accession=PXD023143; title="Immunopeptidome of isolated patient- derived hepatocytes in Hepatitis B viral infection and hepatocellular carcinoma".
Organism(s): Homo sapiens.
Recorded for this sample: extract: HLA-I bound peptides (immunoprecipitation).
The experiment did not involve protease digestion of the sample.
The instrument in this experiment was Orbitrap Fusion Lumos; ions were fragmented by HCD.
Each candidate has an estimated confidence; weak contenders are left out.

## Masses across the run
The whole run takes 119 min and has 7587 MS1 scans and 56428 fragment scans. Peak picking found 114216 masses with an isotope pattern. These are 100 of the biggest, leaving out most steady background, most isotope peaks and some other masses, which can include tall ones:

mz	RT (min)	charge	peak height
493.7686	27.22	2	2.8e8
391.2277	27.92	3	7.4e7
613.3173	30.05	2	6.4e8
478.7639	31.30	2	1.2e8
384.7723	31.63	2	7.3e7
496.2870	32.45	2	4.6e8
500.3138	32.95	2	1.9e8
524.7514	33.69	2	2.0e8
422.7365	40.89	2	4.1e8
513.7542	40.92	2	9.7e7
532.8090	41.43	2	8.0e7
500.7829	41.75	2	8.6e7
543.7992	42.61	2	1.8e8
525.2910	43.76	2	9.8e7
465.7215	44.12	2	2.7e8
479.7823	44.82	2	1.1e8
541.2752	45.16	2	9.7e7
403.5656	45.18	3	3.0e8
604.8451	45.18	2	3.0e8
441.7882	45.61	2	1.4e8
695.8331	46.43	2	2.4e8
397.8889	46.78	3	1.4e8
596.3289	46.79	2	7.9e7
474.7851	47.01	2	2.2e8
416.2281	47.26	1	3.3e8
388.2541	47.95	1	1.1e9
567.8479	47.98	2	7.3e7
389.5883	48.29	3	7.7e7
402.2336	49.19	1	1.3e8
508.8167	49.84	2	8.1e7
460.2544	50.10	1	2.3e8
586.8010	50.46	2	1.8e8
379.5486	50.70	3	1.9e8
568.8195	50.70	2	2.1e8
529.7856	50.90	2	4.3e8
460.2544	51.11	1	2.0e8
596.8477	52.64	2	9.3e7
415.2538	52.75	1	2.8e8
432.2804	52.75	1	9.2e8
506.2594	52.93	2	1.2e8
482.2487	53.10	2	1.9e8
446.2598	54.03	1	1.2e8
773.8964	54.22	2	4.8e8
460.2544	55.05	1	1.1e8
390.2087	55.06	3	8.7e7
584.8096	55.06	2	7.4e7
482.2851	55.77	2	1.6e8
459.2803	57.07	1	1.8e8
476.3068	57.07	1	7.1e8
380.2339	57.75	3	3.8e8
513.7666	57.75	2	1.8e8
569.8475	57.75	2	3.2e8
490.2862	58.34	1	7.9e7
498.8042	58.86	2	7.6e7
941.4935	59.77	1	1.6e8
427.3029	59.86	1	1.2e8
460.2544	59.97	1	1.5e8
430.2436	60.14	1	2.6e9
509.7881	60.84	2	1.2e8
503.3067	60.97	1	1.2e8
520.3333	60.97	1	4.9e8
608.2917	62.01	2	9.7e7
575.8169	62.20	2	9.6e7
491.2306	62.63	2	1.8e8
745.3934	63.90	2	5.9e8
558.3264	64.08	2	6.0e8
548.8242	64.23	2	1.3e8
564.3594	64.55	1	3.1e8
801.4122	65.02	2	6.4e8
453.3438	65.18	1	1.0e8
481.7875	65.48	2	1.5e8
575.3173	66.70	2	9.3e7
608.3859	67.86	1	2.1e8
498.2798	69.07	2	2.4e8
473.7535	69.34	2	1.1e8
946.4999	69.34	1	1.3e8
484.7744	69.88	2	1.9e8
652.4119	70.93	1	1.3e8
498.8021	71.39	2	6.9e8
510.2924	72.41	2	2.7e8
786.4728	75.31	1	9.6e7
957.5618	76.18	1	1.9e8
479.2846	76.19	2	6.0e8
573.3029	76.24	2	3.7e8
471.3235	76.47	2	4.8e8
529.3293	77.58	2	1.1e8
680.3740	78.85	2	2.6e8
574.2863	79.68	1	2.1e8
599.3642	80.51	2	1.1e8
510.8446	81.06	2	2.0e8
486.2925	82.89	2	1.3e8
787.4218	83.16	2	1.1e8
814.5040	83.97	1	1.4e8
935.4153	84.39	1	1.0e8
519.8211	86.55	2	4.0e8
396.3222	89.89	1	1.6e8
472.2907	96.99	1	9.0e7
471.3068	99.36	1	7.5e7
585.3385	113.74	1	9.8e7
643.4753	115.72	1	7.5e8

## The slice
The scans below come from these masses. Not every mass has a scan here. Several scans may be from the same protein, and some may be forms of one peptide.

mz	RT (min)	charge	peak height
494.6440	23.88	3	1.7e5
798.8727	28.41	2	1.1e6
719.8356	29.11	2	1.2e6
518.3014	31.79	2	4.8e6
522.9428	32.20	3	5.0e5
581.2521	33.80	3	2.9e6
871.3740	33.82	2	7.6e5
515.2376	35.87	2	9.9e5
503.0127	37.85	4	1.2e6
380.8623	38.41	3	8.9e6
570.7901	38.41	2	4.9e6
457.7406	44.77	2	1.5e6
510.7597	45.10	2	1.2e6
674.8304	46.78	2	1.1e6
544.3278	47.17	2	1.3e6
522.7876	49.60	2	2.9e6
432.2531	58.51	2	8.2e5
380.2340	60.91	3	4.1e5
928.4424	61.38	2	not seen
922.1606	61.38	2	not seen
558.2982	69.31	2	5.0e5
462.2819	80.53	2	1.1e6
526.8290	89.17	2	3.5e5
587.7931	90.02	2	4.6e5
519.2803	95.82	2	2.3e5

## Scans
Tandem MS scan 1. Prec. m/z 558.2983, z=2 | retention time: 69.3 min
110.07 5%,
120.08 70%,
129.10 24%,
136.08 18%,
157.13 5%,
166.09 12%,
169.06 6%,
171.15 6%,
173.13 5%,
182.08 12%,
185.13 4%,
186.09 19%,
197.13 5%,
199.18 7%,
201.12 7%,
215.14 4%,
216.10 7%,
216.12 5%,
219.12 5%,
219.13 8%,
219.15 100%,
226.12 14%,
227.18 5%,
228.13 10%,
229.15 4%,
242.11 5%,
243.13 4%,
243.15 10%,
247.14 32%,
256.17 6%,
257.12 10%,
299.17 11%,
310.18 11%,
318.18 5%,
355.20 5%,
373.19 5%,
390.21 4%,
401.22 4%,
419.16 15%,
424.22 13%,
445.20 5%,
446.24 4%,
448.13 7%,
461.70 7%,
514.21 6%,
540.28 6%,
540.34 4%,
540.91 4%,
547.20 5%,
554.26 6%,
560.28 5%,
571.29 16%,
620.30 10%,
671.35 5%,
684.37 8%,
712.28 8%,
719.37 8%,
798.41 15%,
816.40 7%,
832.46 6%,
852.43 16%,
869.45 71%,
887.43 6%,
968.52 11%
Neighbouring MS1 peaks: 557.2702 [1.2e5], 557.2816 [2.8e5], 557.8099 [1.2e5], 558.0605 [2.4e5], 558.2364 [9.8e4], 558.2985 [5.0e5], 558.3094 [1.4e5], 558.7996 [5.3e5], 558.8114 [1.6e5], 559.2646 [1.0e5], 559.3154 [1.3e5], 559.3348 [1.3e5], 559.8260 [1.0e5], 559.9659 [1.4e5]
Likeliest peptide: FVANLFNKY [99%]
From: Plastin-3 (PLS3, P13797)
Annotated peaks: {"y1": 182.08, "y2": 310.18, "y3": 424.22, "y4": 571.29, "y5": 684.37, "y6": 798.41, "y7": 869.45, "y8": 968.52, "b2": 247.14, "b3": 318.18, "y4-NH3": 554.26, "y7-NH3": 852.43, "a2": 219.15, "int. AN": 186.09, "int. NL": 228.13, "int. NK": 243.15, "int. ANL": 299.17, "int. FNK": 390.21, "int. ANLF": 446.24, "imm F": 120.08, "imm Y": 136.08}

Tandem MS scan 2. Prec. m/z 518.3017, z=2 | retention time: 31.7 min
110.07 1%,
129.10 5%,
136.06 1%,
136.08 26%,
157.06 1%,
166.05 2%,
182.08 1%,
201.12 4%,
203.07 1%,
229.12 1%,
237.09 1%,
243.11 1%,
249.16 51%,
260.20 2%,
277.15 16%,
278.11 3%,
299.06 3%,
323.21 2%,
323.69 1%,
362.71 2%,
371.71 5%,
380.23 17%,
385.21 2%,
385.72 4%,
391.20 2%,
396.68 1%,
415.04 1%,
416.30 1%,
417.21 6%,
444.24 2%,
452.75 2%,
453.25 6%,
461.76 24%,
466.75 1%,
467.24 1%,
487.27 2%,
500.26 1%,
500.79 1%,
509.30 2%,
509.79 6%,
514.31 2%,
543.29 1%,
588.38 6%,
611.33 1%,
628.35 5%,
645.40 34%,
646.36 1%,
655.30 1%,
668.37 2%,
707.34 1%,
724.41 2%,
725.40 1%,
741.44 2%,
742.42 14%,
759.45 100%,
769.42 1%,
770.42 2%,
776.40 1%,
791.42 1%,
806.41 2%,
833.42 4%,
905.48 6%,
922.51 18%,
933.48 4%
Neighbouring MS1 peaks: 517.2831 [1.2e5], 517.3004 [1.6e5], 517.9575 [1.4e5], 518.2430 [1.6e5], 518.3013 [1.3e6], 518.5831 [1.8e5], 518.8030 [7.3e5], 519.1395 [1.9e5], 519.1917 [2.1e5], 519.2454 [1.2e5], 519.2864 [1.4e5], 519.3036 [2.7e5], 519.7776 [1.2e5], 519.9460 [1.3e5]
Likeliest peptide: LYNGATRKL [99%]
From: DnaJ homolog subfamily A member 1 (DNAJA1, P31689)
Annotated peaks: {"y2": 260.20, "y3": 416.30, "y5": 588.38, "y6": 645.40, "y6(2+)": 323.21, "y7": 759.45, "y7(2+)": 380.23, "y8": 922.51, "y8(2+)": 461.76, "b2": 277.15, "b3": 391.20, "b7": 776.40, "b8(2+)": 452.75, "y7-H2O": 741.44, "y7-NH3": 742.42, "y7-NH3(2+)": 371.71, "y8-NH3": 905.48, "y8-NH3(2+)": 453.25, "b8-NH3(2+)": 444.24, "a2": 249.16, "prec-H2O(2+)": 509.30, "prec-NH3(2+)": 509.79, "int. NGA": 243.11, "int. YN": 278.11, "imm Y": 136.08}

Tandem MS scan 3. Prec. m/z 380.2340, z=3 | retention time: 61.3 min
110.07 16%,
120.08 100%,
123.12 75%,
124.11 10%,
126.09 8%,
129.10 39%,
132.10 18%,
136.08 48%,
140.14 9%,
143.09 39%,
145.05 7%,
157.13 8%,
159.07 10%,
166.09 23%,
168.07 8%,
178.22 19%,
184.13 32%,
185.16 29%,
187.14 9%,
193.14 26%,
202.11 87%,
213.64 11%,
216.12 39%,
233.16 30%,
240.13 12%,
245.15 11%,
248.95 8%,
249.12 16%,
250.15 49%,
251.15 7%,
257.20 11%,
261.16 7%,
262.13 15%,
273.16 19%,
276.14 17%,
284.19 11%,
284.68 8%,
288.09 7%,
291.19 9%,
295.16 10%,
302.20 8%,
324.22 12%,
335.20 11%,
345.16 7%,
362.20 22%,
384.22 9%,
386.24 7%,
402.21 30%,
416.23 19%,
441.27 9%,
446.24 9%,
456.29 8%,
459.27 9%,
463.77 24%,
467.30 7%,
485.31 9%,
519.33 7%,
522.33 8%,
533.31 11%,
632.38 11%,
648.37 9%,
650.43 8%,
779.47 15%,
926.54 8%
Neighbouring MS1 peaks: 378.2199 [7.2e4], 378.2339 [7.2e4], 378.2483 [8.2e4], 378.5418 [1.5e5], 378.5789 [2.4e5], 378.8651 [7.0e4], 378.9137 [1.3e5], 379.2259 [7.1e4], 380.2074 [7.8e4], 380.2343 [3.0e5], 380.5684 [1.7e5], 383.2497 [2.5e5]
Likeliest peptide: VLFEKKVYL [99%]
From: Plasminogen (PLG, P00747)
Annotated peaks: {"y1": 132.10, "y2": 295.16, "y4": 522.33, "y5": 650.43, "y6": 779.47, "y7": 926.54, "y7(2+)": 463.77, "a2": 185.16, "int. EKK": 386.24, "int. KKVY": 519.33, "int. FEKK": 533.31, "imm F": 120.08, "imm Y": 136.08}

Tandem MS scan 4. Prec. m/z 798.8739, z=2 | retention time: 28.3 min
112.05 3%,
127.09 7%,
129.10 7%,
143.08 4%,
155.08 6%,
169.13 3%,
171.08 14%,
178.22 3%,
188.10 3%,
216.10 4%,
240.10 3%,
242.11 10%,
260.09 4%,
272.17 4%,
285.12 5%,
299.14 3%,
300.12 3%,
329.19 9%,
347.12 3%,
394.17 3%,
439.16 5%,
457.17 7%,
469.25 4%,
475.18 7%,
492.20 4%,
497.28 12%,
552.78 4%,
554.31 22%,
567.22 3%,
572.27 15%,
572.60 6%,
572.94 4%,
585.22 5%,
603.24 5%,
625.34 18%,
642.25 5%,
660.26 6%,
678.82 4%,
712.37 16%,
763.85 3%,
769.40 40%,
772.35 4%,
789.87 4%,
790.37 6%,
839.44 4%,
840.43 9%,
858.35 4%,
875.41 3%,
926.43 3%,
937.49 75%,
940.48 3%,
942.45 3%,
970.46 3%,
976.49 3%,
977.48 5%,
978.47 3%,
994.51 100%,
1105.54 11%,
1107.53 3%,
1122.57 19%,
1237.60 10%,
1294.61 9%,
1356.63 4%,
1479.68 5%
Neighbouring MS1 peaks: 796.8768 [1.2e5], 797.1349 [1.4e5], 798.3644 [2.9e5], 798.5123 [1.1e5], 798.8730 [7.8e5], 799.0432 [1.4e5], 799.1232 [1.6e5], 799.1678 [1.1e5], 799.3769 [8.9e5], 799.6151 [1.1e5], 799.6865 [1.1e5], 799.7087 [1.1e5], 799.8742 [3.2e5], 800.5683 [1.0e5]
Likeliest peptide: QAPTNLSGPAGAGGGGGGGGG [90%]
From: Transcription factor SOX-1 (SOX1, O00570)
Annotated peaks: {"y11": 660.26, "b6": 625.34, "b7": 712.37, "b8": 769.40, "b10": 937.49, "b11": 994.51, "b13": 1122.57, "b11-H2O": 976.49, "b11-NH3": 977.48, "b13-NH3": 1105.54, "prec-H2O(2+)": 789.87, "prec-NH3(2+)": 790.37}

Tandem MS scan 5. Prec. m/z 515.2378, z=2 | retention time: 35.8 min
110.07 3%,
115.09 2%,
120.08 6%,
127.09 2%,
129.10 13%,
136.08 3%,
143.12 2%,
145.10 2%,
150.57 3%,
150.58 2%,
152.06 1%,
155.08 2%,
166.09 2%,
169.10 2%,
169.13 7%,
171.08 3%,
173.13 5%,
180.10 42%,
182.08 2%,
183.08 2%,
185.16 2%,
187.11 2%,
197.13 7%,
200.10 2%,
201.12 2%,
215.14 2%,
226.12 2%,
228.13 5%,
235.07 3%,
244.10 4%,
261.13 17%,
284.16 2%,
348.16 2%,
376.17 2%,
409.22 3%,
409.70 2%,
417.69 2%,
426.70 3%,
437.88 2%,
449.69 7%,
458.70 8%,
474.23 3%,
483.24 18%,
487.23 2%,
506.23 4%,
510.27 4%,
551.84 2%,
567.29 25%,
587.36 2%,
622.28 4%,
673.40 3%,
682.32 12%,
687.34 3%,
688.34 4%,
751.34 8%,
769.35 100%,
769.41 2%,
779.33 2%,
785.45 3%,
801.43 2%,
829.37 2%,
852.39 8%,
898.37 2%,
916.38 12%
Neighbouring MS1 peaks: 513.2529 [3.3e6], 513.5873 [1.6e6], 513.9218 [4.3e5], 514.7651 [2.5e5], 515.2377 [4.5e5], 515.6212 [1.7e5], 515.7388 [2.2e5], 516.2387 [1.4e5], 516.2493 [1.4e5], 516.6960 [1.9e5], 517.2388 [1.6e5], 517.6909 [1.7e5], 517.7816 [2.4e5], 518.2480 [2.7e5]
Likeliest peptide: LM(ox)SDGTSRF [99%]
From: Alcohol dehydrogenase 6 (ADH6, P28332)
Annotated peaks: {"y1": 166.09, "y3": 409.22, "y4": 510.27, "y5": 567.29, "y6": 682.32, "y7": 769.35, "y8": 916.38, "y8(2+)": 458.70, "b2": 261.13, "b3": 348.16, "y7-H2O": 751.34, "y7-H2O(2+)": 376.17, "y8-CH4SO": 852.39, "y8-H2O": 898.37, "y8-CH4SO(2+)": 426.70, "y8-H2O(2+)": 449.69, "b2-CH4SO": 197.13, "b3-CH4SO": 284.16, "prec-CH4SO(2+)": 483.24, "prec-H2O(2+)": 506.23, "int. M(ox)S": 235.07, "imm F": 120.08}

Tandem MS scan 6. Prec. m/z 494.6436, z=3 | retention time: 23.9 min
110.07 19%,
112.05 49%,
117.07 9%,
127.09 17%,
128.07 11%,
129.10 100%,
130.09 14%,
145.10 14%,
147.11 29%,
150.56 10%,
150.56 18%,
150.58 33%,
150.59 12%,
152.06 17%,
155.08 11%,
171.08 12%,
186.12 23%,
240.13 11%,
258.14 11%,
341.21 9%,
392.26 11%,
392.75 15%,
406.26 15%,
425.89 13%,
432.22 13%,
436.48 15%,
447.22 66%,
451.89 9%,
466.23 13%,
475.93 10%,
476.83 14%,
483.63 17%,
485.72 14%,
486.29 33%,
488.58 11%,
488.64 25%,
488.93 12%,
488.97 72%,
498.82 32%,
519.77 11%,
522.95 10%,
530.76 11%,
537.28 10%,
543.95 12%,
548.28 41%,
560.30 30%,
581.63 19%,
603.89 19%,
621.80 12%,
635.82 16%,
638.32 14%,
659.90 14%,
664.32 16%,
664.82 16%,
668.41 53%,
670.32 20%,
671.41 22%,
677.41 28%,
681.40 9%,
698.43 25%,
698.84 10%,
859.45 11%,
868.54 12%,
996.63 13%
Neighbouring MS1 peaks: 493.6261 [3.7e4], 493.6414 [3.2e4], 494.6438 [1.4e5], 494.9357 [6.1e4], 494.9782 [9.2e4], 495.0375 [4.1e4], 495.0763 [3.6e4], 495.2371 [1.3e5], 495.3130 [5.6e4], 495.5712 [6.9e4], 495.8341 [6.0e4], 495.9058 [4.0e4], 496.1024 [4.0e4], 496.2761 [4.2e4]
Likeliest peptide: KLRGKDIGKPIEK [99%]
From: Endothelial differentiation-related factor 1 (EDF1, O60869)
Annotated peaks: {"y1": 147.11, "y4": 486.29, "y6": 671.41, "y7(2+)": 392.75, "y12(2+)": 677.41, "b6": 698.43, "b7(2+)": 406.26, "b8": 868.54, "b9": 996.63, "b9(2+)": 498.82, "b11(2+)": 603.89, "b12(2+)": 668.41, "y1-H2O": 129.10, "y1-NH3": 130.09, "y2-H2O": 258.14, "b6-NH3": 681.40, "b6-NH3(2+)": 341.21, "b12-NH3(2+)": 659.90, "prec-H2O(3+)": 488.64, "prec-NH3(3+)": 488.97}

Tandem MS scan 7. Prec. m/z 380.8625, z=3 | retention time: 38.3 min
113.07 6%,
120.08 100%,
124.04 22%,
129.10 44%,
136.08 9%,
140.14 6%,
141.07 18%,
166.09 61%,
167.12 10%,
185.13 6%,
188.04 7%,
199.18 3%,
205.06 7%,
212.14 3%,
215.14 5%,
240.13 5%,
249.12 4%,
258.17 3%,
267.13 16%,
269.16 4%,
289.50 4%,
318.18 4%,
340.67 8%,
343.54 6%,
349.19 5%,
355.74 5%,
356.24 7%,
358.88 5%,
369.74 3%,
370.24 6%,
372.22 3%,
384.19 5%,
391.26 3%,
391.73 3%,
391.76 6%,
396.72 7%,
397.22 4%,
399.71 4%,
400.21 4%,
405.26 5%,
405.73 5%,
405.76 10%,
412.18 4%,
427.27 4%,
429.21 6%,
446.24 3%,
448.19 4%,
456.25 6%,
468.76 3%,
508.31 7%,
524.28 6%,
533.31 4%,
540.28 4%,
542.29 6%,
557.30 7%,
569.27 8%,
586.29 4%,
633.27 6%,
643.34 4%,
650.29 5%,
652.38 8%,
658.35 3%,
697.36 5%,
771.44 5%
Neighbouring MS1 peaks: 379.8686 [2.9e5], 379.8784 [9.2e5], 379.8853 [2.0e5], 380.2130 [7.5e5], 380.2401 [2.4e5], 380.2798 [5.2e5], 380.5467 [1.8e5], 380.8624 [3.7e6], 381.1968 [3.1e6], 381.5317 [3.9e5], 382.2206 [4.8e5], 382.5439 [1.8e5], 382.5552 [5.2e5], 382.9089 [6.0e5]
Likeliest peptide: GM(ox)KDGQKITF [99%]
From: DnaJ homolog subfamily A member 1 (DNAJA1, P31689)
Annotated peaks: {"y1": 166.09, "y2": 267.13, "y4": 508.31, "y8(2+)": 468.76, "b2": 205.06, "b4": 448.19, "b6": 633.27, "y2-H2O": 249.12, "b2-CH4SO": 141.07, "b3-CH4SO": 269.16, "b4-CH4SO": 384.19, "b6-CH4SO": 569.27, "b7-CH4SO": 697.36, "b8-NH3(2+)": 429.21, "int. QKI": 370.24, "int. GQKI": 427.27, "imm F": 120.08}

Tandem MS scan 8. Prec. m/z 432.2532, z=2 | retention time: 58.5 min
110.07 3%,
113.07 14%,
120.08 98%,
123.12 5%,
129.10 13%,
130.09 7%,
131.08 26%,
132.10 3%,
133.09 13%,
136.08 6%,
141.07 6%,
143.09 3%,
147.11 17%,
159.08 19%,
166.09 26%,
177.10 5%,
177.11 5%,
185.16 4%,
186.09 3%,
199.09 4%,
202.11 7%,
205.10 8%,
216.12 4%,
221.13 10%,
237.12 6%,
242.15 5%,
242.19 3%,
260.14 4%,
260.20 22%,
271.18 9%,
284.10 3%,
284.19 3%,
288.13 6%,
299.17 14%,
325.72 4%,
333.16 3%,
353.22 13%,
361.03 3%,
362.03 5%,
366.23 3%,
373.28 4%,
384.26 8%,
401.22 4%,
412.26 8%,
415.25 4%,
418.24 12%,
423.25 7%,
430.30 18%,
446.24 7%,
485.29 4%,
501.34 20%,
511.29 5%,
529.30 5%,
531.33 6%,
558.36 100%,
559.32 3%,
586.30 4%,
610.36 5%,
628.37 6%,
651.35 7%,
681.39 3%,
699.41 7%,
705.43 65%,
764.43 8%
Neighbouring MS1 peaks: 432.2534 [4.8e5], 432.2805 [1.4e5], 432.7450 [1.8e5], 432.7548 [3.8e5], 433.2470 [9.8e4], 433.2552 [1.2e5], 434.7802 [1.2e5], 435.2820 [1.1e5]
Likeliest peptide: GTFGAGLLK [99%]
From: Plasminogen (PLG, P00747)
Annotated peaks: {"y1": 147.11, "y2": 260.20, "y3": 373.28, "y4": 430.30, "y5": 501.34, "y6": 558.36, "y7": 705.43, "y7(2+)": 353.22, "b2": 159.08, "y1-H2O": 129.10, "y1-NH3": 130.09, "y2-H2O": 242.19, "b2-H2O": 141.07, "b3-H2O": 288.13, "b7-H2O": 586.30, "a2": 131.08, "prec-H2O(2+)": 423.25, "int. FG-CO": 177.10, "int. GAG": 186.09, "int. FG": 205.10, "int. AGL": 242.15, "int. GAGL": 299.17, "int. FGAG": 333.16, "imm F": 120.08}

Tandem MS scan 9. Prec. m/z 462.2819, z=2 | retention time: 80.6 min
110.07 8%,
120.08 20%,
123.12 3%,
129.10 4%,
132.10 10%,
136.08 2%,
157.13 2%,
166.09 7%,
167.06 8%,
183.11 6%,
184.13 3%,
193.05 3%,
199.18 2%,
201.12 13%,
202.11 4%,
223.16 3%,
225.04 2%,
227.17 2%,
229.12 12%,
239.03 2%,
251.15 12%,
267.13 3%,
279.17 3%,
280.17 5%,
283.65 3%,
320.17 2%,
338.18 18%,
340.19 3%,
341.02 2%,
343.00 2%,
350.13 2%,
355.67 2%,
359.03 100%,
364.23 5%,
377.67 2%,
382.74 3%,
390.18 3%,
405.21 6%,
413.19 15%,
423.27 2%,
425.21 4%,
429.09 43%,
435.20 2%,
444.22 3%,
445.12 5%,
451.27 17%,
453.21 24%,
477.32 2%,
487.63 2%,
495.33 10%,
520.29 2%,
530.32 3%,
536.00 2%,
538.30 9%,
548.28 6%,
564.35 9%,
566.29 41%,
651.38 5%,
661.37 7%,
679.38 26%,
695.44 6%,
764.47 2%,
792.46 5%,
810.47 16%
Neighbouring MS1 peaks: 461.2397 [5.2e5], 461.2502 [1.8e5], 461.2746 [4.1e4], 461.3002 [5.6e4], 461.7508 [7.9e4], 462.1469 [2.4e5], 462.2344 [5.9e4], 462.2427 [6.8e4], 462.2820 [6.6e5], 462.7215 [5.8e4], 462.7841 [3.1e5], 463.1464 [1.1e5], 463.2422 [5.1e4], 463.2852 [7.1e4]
Likeliest peptide: LDLSHLLL [55%] or IDSIHLLL [35%]
More than one sequence is compatible with the scan.
Annotated peaks for the leading candidate: {"y1": 132.10, "y4": 495.33, "y6": 695.44, "y7": 810.47, "b2": 229.12, "b5": 566.29, "b5(2+)": 283.65, "b6": 679.38, "b6(2+)": 340.19, "b7": 792.46, "y2-H2O": 227.17, "y4-H2O": 477.32, "y5-H2O": 564.35, "b5-H2O": 548.28, "b6-H2O": 661.37, "a2": 201.12, "a5": 538.30, "a6": 651.38, "a7": 764.47, "int. LSH-H2O": 320.17, "int. LSH": 338.18, "int. HLL": 364.23, "int. LSHL": 451.27, "int. DLSH": 453.21, "imm H": 110.07}

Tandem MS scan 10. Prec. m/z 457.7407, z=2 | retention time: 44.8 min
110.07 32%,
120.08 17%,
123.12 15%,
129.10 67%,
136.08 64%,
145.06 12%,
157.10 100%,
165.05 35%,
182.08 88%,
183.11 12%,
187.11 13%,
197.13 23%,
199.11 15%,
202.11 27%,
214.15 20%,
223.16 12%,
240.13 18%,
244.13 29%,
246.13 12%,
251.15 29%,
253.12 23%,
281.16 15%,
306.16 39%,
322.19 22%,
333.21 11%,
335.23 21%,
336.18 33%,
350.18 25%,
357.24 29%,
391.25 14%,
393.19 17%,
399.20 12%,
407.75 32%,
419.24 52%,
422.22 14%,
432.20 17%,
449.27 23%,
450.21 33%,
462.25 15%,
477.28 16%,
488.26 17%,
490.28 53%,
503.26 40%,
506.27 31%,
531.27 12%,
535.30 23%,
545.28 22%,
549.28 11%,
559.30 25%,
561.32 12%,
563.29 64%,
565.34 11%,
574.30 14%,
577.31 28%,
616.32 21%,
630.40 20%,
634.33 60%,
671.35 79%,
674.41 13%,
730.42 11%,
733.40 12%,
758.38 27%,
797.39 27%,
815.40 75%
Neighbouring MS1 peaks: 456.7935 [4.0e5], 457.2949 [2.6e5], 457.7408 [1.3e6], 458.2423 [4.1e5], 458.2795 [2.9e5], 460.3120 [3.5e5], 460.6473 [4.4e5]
Likeliest peptide: VGSPAHLAY [99%]
From: Acetyl-coenzyme A thioesterase (ACOT12, Q8WYK0)
Annotated peaks: {"y1": 182.08, "y2": 253.12, "y4": 503.26, "y5": 574.30, "y6": 671.35, "y6(2+)": 336.18, "y7": 758.38, "y8": 815.40, "b2": 157.10, "b3": 244.13, "b6": 549.28, "b8": 733.40, "y8-H2O": 797.39, "y8-H2O(2+)": 399.20, "b6-H2O": 531.27, "a2": 129.10, "int. GS": 145.06, "int. HL-CO": 223.16, "int. HL": 251.15, "int. PAH": 306.16, "int. AHL": 322.19, "int. SPAH": 393.19, "int. PAHL": 419.24, "int. PAHLA": 490.28, "imm H": 110.07, "imm Y": 136.08}

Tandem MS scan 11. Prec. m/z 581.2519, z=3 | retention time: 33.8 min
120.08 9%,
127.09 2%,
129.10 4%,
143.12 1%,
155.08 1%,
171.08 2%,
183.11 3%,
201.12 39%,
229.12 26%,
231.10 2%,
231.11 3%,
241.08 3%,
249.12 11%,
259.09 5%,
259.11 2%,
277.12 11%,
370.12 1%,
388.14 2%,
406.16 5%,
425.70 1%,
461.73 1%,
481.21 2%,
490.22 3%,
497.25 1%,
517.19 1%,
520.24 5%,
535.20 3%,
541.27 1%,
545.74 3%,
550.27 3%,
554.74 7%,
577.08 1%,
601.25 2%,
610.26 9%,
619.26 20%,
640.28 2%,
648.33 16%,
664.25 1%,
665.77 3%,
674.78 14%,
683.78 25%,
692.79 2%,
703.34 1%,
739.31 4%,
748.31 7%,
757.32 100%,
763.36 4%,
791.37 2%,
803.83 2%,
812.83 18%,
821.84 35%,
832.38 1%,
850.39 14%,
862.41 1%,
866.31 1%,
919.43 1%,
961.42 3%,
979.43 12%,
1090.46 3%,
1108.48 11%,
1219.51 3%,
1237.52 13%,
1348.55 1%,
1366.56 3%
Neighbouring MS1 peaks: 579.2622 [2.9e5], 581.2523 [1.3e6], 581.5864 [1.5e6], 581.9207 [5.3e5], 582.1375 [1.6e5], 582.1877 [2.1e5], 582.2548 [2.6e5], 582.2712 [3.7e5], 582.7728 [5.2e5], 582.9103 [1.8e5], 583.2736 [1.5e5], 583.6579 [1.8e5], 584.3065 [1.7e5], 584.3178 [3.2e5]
Likeliest peptide: VEFEEEESDKRESE [99%]
From: Methylcrotonoyl-CoA carboxylase subunit alpha, mitochondrial (MCCC1, Q96RQ3)
Annotated peaks: {"y4": 520.24, "y5": 648.33, "y6": 763.36, "y7": 850.39, "y7(2+)": 425.70, "y8": 979.43, "y8(2+)": 490.22, "y9": 1108.48, "y9(2+)": 554.74, "y10": 1237.52, "y10(2+)": 619.26, "y11": 1366.56, "y11(2+)": 683.78, "y12(2+)": 757.32, "y13(2+)": 821.84, "b2": 229.12, "y7-H2O": 832.38, "y8-H2O": 961.42, "y8-H2O(2+)": 481.21, "y9-H2O": 1090.46, "y9-H2O(2+)": 545.74, "y10-H2O": 1219.51, "y10-H2O(2+)": 610.26, "y11-H2O": 1348.55, "y11-H2O(2+)": 674.78, "y12-H2O(2+)": 748.31, "y13-H2O(2+)": 812.83, "a2": 201.12, "int. EE-CO": 231.10, "int. EE-H2O": 241.08, "int. EF-CO": 249.12, "int. EE": 259.09, "int. EF-H2O": 259.11, "int. EF": 277.12, "int. EEE-H2O": 370.12, "int. EEE": 388.14, "int. EFE": 406.16, "int. EFEE": 535.20, "imm F": 120.08}

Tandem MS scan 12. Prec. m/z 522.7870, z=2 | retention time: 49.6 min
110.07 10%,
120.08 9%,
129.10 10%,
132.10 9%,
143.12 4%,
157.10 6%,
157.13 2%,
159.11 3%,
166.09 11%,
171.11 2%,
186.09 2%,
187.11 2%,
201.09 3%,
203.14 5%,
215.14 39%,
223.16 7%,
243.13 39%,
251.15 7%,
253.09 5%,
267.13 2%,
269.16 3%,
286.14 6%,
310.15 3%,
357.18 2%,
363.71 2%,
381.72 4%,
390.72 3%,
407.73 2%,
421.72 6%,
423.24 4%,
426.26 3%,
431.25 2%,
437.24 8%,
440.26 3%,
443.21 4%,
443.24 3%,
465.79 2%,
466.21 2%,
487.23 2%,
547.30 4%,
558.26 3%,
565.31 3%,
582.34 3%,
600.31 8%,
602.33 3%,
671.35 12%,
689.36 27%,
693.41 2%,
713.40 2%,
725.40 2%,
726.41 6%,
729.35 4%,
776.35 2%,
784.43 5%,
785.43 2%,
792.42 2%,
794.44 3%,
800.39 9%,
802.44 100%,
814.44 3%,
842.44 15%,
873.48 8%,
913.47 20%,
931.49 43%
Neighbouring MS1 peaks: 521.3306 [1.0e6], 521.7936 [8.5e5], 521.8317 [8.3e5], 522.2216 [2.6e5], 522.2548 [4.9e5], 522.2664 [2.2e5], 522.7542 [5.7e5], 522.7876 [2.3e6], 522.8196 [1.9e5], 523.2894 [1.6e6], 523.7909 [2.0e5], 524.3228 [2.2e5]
Likeliest peptide: IELSRNEAL [65%] or IEISRNEAL [35%]
Mass alone cannot separate the I and L versions.
From: Plastin-3 (PLS3, P13797) (or a close relative)
Annotated peaks for the leading candidate: {"y1": 132.10, "y2": 203.14, "y5": 602.33, "y6": 689.36, "y7": 802.44, "y8": 931.49, "b2": 243.13, "b6": 713.40, "b7": 842.44, "b7(2+)": 421.72, "b8": 913.47, "y6-H2O": 671.35, "y7-H2O": 784.43, "a2": 215.14, "a7": 814.44, "int. EA": 201.09, "int. SRNE": 487.23}

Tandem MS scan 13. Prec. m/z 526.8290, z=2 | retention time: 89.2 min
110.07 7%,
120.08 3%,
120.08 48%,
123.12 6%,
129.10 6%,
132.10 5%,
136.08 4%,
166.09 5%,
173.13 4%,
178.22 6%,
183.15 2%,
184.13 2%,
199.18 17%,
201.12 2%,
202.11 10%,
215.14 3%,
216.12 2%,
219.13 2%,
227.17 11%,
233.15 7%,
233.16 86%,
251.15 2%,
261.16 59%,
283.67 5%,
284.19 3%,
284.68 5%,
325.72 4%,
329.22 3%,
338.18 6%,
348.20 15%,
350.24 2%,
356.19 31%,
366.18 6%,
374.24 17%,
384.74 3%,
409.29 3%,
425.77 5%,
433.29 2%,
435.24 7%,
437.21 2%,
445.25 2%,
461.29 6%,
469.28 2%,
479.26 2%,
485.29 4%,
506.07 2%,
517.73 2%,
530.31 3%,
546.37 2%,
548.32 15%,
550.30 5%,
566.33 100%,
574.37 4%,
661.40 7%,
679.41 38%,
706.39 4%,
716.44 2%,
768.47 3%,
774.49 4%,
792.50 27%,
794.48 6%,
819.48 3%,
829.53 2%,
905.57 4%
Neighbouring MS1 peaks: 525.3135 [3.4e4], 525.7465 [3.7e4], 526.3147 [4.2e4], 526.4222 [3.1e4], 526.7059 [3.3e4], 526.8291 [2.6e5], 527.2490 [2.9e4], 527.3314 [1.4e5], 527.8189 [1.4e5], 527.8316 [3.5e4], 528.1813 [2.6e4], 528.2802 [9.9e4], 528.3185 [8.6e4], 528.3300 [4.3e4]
Likeliest peptide: FLIIPLHSL [99%]
From: ATP-dependent DNA/RNA helicase DHX36 (DHX36, Q9H2U1)
Annotated peaks: {"y1": 132.10, "y2": 219.13, "y3": 356.19, "y4": 469.28, "y5": 566.33, "y5(2+)": 283.67, "y6": 679.41, "y7": 792.50, "y8": 905.57, "b2": 261.16, "b3": 374.24, "b8(2+)": 461.29, "y2-H2O": 201.12, "y3-H2O": 338.18, "y5-H2O": 548.32, "y6-H2O": 661.40, "y7-H2O": 774.49, "a2": 233.16, "int. LI-CO": 199.18, "int. LI": 227.17, "int. LH": 251.15, "int. PLH": 348.20, "int. PLHS": 435.24, "imm H": 110.07, "imm F": 120.08}

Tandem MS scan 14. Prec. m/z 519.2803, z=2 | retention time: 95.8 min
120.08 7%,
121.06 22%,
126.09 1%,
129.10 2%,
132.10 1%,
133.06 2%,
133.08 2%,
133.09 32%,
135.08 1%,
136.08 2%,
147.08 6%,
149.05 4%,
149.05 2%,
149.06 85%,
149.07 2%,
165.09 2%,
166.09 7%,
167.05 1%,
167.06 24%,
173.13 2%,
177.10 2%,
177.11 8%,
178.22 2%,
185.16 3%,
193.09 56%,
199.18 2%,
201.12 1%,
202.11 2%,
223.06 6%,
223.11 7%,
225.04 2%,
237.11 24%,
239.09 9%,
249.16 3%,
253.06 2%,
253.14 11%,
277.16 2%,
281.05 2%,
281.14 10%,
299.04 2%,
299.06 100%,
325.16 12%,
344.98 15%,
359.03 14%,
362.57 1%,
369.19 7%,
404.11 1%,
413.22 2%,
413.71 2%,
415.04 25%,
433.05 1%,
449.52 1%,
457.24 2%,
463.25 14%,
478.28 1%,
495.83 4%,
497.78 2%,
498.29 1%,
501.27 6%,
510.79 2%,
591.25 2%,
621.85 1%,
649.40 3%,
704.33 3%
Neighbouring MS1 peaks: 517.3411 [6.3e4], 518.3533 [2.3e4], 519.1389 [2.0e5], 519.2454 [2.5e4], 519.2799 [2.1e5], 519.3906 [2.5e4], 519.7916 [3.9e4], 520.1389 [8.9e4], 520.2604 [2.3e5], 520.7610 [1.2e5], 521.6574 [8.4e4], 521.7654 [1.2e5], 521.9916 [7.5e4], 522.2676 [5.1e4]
Likeliest peptide: no reliable match

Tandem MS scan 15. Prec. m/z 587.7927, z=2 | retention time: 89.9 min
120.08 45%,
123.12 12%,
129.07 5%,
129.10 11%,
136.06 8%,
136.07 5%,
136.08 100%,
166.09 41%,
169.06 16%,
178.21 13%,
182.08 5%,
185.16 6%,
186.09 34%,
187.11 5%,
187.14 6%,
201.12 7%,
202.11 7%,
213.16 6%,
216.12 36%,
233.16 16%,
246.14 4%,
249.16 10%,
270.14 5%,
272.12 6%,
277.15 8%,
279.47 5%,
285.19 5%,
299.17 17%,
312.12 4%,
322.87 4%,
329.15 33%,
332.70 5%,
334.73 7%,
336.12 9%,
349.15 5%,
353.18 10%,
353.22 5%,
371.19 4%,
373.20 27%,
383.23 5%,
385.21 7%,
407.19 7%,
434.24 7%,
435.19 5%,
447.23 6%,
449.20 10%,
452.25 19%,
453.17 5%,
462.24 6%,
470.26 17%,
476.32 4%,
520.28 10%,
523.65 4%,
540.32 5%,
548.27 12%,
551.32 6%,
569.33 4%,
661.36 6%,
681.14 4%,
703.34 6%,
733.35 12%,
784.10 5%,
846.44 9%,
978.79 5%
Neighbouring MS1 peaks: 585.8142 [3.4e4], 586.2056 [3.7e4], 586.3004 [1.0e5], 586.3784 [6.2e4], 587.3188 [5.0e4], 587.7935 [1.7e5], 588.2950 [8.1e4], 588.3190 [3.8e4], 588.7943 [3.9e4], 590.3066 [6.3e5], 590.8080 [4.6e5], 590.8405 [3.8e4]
Likeliest peptide: GQIYGDVLYF [99%]
From: 3-beta-hydroxysteroid-Delta(8),Delta(7)-isomerase (EBP, Q15125)
Annotated peaks: {"y1": 166.09, "y2": 329.15, "b2": 186.09, "b3": 299.17, "b4": 462.24, "b7": 733.35, "b8": 846.44, "b2-NH3": 169.06, "a4": 434.24, "int. VL-CO": 185.16, "int. VL": 213.16, "int. IY-CO": 249.16, "int. GDV": 272.12, "int. IY": 277.15, "int. YGD": 336.12, "int. GDVL": 385.21, "int. YGDV": 435.19, "int. IYGD": 449.20, "imm F": 120.08, "imm Y": 136.08}

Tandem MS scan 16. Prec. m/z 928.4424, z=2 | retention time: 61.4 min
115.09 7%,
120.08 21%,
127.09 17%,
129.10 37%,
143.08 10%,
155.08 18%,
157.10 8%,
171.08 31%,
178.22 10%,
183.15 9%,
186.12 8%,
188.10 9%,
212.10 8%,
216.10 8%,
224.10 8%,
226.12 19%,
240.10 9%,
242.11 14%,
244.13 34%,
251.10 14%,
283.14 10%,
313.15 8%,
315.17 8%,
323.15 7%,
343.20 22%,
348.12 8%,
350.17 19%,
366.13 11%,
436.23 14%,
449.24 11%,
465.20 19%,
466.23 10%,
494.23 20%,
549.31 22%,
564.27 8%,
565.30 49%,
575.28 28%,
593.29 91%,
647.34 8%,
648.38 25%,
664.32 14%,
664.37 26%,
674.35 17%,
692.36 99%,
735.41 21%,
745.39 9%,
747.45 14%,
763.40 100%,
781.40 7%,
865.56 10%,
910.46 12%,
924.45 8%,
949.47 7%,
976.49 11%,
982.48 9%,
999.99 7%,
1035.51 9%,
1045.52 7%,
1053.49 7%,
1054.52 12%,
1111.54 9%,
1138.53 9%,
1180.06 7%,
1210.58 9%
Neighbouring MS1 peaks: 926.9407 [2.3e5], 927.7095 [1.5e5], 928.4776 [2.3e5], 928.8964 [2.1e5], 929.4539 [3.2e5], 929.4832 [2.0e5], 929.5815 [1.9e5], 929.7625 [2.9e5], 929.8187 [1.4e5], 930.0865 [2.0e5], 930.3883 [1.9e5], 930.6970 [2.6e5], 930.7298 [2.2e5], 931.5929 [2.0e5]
Likeliest peptide: none found

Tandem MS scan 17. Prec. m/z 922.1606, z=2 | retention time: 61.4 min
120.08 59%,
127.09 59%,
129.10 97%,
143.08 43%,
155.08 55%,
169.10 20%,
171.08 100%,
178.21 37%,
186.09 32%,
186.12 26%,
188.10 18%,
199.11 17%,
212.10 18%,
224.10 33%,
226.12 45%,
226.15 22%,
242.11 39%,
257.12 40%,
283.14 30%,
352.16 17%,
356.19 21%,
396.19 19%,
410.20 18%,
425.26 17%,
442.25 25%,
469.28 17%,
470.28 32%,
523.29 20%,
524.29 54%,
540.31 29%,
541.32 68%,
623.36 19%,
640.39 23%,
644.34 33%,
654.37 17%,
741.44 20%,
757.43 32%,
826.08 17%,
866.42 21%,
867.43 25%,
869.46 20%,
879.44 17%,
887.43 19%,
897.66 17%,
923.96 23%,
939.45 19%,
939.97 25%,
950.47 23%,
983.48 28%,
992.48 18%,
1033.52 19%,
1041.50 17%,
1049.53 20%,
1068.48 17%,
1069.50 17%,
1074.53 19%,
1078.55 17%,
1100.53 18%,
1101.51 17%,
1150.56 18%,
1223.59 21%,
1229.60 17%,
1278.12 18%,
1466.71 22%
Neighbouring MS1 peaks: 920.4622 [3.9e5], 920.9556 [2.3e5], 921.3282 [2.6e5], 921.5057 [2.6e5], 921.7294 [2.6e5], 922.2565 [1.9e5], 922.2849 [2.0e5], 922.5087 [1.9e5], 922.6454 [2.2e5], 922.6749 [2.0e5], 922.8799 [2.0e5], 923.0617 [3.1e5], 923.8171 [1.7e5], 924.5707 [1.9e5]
Likeliest peptide: no reliable match

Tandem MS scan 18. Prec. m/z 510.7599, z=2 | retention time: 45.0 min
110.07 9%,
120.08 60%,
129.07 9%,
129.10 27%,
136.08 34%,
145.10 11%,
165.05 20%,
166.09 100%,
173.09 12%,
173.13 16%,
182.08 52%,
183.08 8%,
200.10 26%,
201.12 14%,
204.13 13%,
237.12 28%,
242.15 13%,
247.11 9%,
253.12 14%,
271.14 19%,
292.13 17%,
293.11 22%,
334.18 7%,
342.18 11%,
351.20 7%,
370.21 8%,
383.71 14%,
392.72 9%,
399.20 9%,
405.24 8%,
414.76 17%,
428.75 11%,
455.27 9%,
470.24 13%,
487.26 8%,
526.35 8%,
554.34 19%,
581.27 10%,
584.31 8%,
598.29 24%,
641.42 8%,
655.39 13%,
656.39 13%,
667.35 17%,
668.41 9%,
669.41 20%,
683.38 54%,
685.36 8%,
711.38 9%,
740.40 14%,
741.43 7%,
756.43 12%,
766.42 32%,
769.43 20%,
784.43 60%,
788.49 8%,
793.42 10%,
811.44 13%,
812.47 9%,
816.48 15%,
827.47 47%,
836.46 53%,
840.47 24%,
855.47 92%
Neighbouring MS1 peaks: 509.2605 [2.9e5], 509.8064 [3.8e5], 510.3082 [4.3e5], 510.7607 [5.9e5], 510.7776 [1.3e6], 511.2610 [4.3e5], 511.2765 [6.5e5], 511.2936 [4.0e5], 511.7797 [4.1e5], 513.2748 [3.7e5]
Likeliest peptide: AQAAQQLQY [99%]
From: Toll-interacting protein (TOLLIP, Q9H0E2)
Annotated peaks: {"y1": 182.08, "b2": 200.10, "b3": 271.14, "b4": 342.18, "b5": 470.24, "b6": 598.29, "b7": 711.38, "y2-H2O": 292.13, "y2-NH3": 293.11, "b2-NH3": 183.08, "b6-NH3": 581.27, "a7": 683.38, "imm Y": 136.08}

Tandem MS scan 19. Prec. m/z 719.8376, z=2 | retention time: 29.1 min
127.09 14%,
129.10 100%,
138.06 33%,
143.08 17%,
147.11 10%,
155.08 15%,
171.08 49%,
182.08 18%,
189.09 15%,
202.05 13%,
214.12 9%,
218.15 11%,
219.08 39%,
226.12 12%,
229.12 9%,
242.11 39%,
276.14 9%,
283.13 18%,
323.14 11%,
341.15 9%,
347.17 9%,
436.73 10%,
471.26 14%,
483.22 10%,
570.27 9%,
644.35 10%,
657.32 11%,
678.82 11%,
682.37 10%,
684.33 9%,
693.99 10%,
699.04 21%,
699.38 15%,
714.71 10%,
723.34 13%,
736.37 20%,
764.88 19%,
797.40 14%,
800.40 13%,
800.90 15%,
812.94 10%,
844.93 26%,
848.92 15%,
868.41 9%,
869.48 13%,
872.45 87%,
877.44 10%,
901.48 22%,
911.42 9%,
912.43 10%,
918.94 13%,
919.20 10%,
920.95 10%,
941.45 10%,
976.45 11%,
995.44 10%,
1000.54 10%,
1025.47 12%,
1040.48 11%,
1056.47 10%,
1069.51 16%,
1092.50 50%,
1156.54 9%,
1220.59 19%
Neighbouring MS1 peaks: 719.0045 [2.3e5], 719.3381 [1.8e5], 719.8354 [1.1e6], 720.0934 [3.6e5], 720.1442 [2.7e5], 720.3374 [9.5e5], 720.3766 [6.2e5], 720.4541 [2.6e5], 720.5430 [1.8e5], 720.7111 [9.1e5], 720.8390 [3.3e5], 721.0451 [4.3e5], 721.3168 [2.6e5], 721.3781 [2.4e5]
Likeliest peptide: AM(ox)KPPGAQGSQSTY [99%]
From: Cyclin-dependent kinase 2-associated protein 2 (CDK2AP2, O75956)
Annotated peaks: {"y1": 182.08, "y2": 283.13, "y10": 995.44, "y11": 1092.50, "y12": 1220.59, "b2": 219.08, "b3": 347.17, "b8": 797.40, "b10": 941.45, "b11": 1069.51, "b12": 1156.54, "b2-CH4SO": 155.08, "b12-NH3(2+)": 570.27, "int. PGA": 226.12}

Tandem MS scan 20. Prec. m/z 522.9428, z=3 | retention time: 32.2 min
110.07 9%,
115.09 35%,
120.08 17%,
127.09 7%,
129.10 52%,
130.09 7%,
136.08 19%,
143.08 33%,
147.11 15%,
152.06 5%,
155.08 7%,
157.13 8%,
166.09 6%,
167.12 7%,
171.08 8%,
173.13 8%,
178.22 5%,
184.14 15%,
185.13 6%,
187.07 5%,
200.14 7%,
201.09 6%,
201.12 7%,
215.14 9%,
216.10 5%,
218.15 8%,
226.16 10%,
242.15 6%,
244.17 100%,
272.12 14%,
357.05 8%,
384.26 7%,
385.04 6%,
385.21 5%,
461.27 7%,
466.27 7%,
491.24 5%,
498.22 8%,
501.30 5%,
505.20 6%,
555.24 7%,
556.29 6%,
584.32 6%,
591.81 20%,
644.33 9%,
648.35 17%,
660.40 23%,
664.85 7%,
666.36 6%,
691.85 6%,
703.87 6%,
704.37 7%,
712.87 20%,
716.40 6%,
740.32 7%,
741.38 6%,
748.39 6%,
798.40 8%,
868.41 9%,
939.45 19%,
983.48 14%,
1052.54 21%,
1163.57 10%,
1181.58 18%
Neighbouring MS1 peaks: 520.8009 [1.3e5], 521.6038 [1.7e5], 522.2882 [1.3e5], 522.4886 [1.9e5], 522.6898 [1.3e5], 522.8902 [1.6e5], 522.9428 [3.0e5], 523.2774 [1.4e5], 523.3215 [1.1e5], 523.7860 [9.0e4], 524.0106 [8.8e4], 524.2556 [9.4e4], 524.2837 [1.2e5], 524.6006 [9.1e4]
Likeliest peptide: AAELAKGQGPGEVDPK [99%]
From: NADH dehydrogenase [ubiquinone] 1 beta subcomplex subunit 7 (NDUFB7, P17568)
Annotated peaks: {"y1": 147.11, "y2": 244.17, "y6": 644.33, "y7": 741.38, "y8": 798.40, "y10": 983.48, "y11(2+)": 556.29, "y12(2+)": 591.81, "y13(2+)": 648.35, "y14(2+)": 712.87, "y15(2+)": 748.39, "b2": 143.08, "b3": 272.12, "b4": 385.21, "y1-H2O": 129.10, "y1-NH3": 130.09, "y2-H2O": 226.16, "y14-H2O(2+)": 703.87, "y14-NH3(2+)": 704.37, "a2": 115.09, "int. GP-CO": 127.09, "int. GP": 155.08, "int. LA-CO": 157.13, "int. LA": 185.13, "int. GE": 187.07, "int. AK": 200.14, "int. AE": 201.09, "int. PGEVD": 498.22}

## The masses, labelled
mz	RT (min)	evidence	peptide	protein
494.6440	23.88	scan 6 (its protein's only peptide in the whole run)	KLRGKDIGKPIEK	EDF1 (rests on one peptide)
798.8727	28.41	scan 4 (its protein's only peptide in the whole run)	QAPTNLSGPAGAGGGGGGGGG	SOX1 (rests on one peptide)
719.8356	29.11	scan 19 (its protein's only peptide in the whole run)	AM(ox)KPPGAQGSQSTY	CDK2AP2 (rests on one peptide)
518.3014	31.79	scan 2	LYNGATRKL	DNAJA1
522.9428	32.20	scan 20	AAELAKGQGPGEVDPK	NDUFB7
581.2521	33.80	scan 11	VEFEEEESDKRESE	MCCC1
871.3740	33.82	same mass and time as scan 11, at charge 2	VEFEEEESDKRESE	MCCC1
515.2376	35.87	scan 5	LM(ox)SDGTSRF	ADH6
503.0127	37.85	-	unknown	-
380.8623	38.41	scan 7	GM(ox)KDGQKITF	DNAJA1
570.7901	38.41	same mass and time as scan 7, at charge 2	GM(ox)KDGQKITF	DNAJA1
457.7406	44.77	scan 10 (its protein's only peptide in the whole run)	VGSPAHLAY	ACOT12 (rests on one peptide)
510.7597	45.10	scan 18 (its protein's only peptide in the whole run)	AQAAQQLQY	TOLLIP (rests on one peptide)
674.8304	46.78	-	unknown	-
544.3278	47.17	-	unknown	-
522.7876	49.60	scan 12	IELSRNEAL (I or L uncertain)	PLS3 (or a close relative)
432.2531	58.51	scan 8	GTFGAGLLK	PLG
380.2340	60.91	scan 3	VLFEKKVYL	PLG
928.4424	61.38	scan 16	unknown	-
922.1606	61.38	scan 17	unknown	-
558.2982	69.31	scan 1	FVANLFNKY	PLS3
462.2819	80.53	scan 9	LDLSHLLL (uncertain)	-
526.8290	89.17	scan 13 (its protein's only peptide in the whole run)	FLIIPLHSL	DHX36 (rests on one peptide)
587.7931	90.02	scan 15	GQIYGDVLYF	EBP
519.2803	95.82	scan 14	unknown	-

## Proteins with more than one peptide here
- Scans 1 and 12: 2 peptides of Plastin-3 (PLS3, P13797). These scans cover residues 243-251 and 369-377 of its 630 residues. 1 of the peptides could also come from a close relative.
- Scans 2 and 7: 2 peptides of DnaJ homolog subfamily A member 1 (DNAJA1, P31689). These scans cover residues 118-126 and 215-224 of its 397 residues.
- Scans 3 and 8: 2 peptides of Plasminogen (PLG, P00747). These scans cover residues 92-100 and 709-717 of its 810 residues.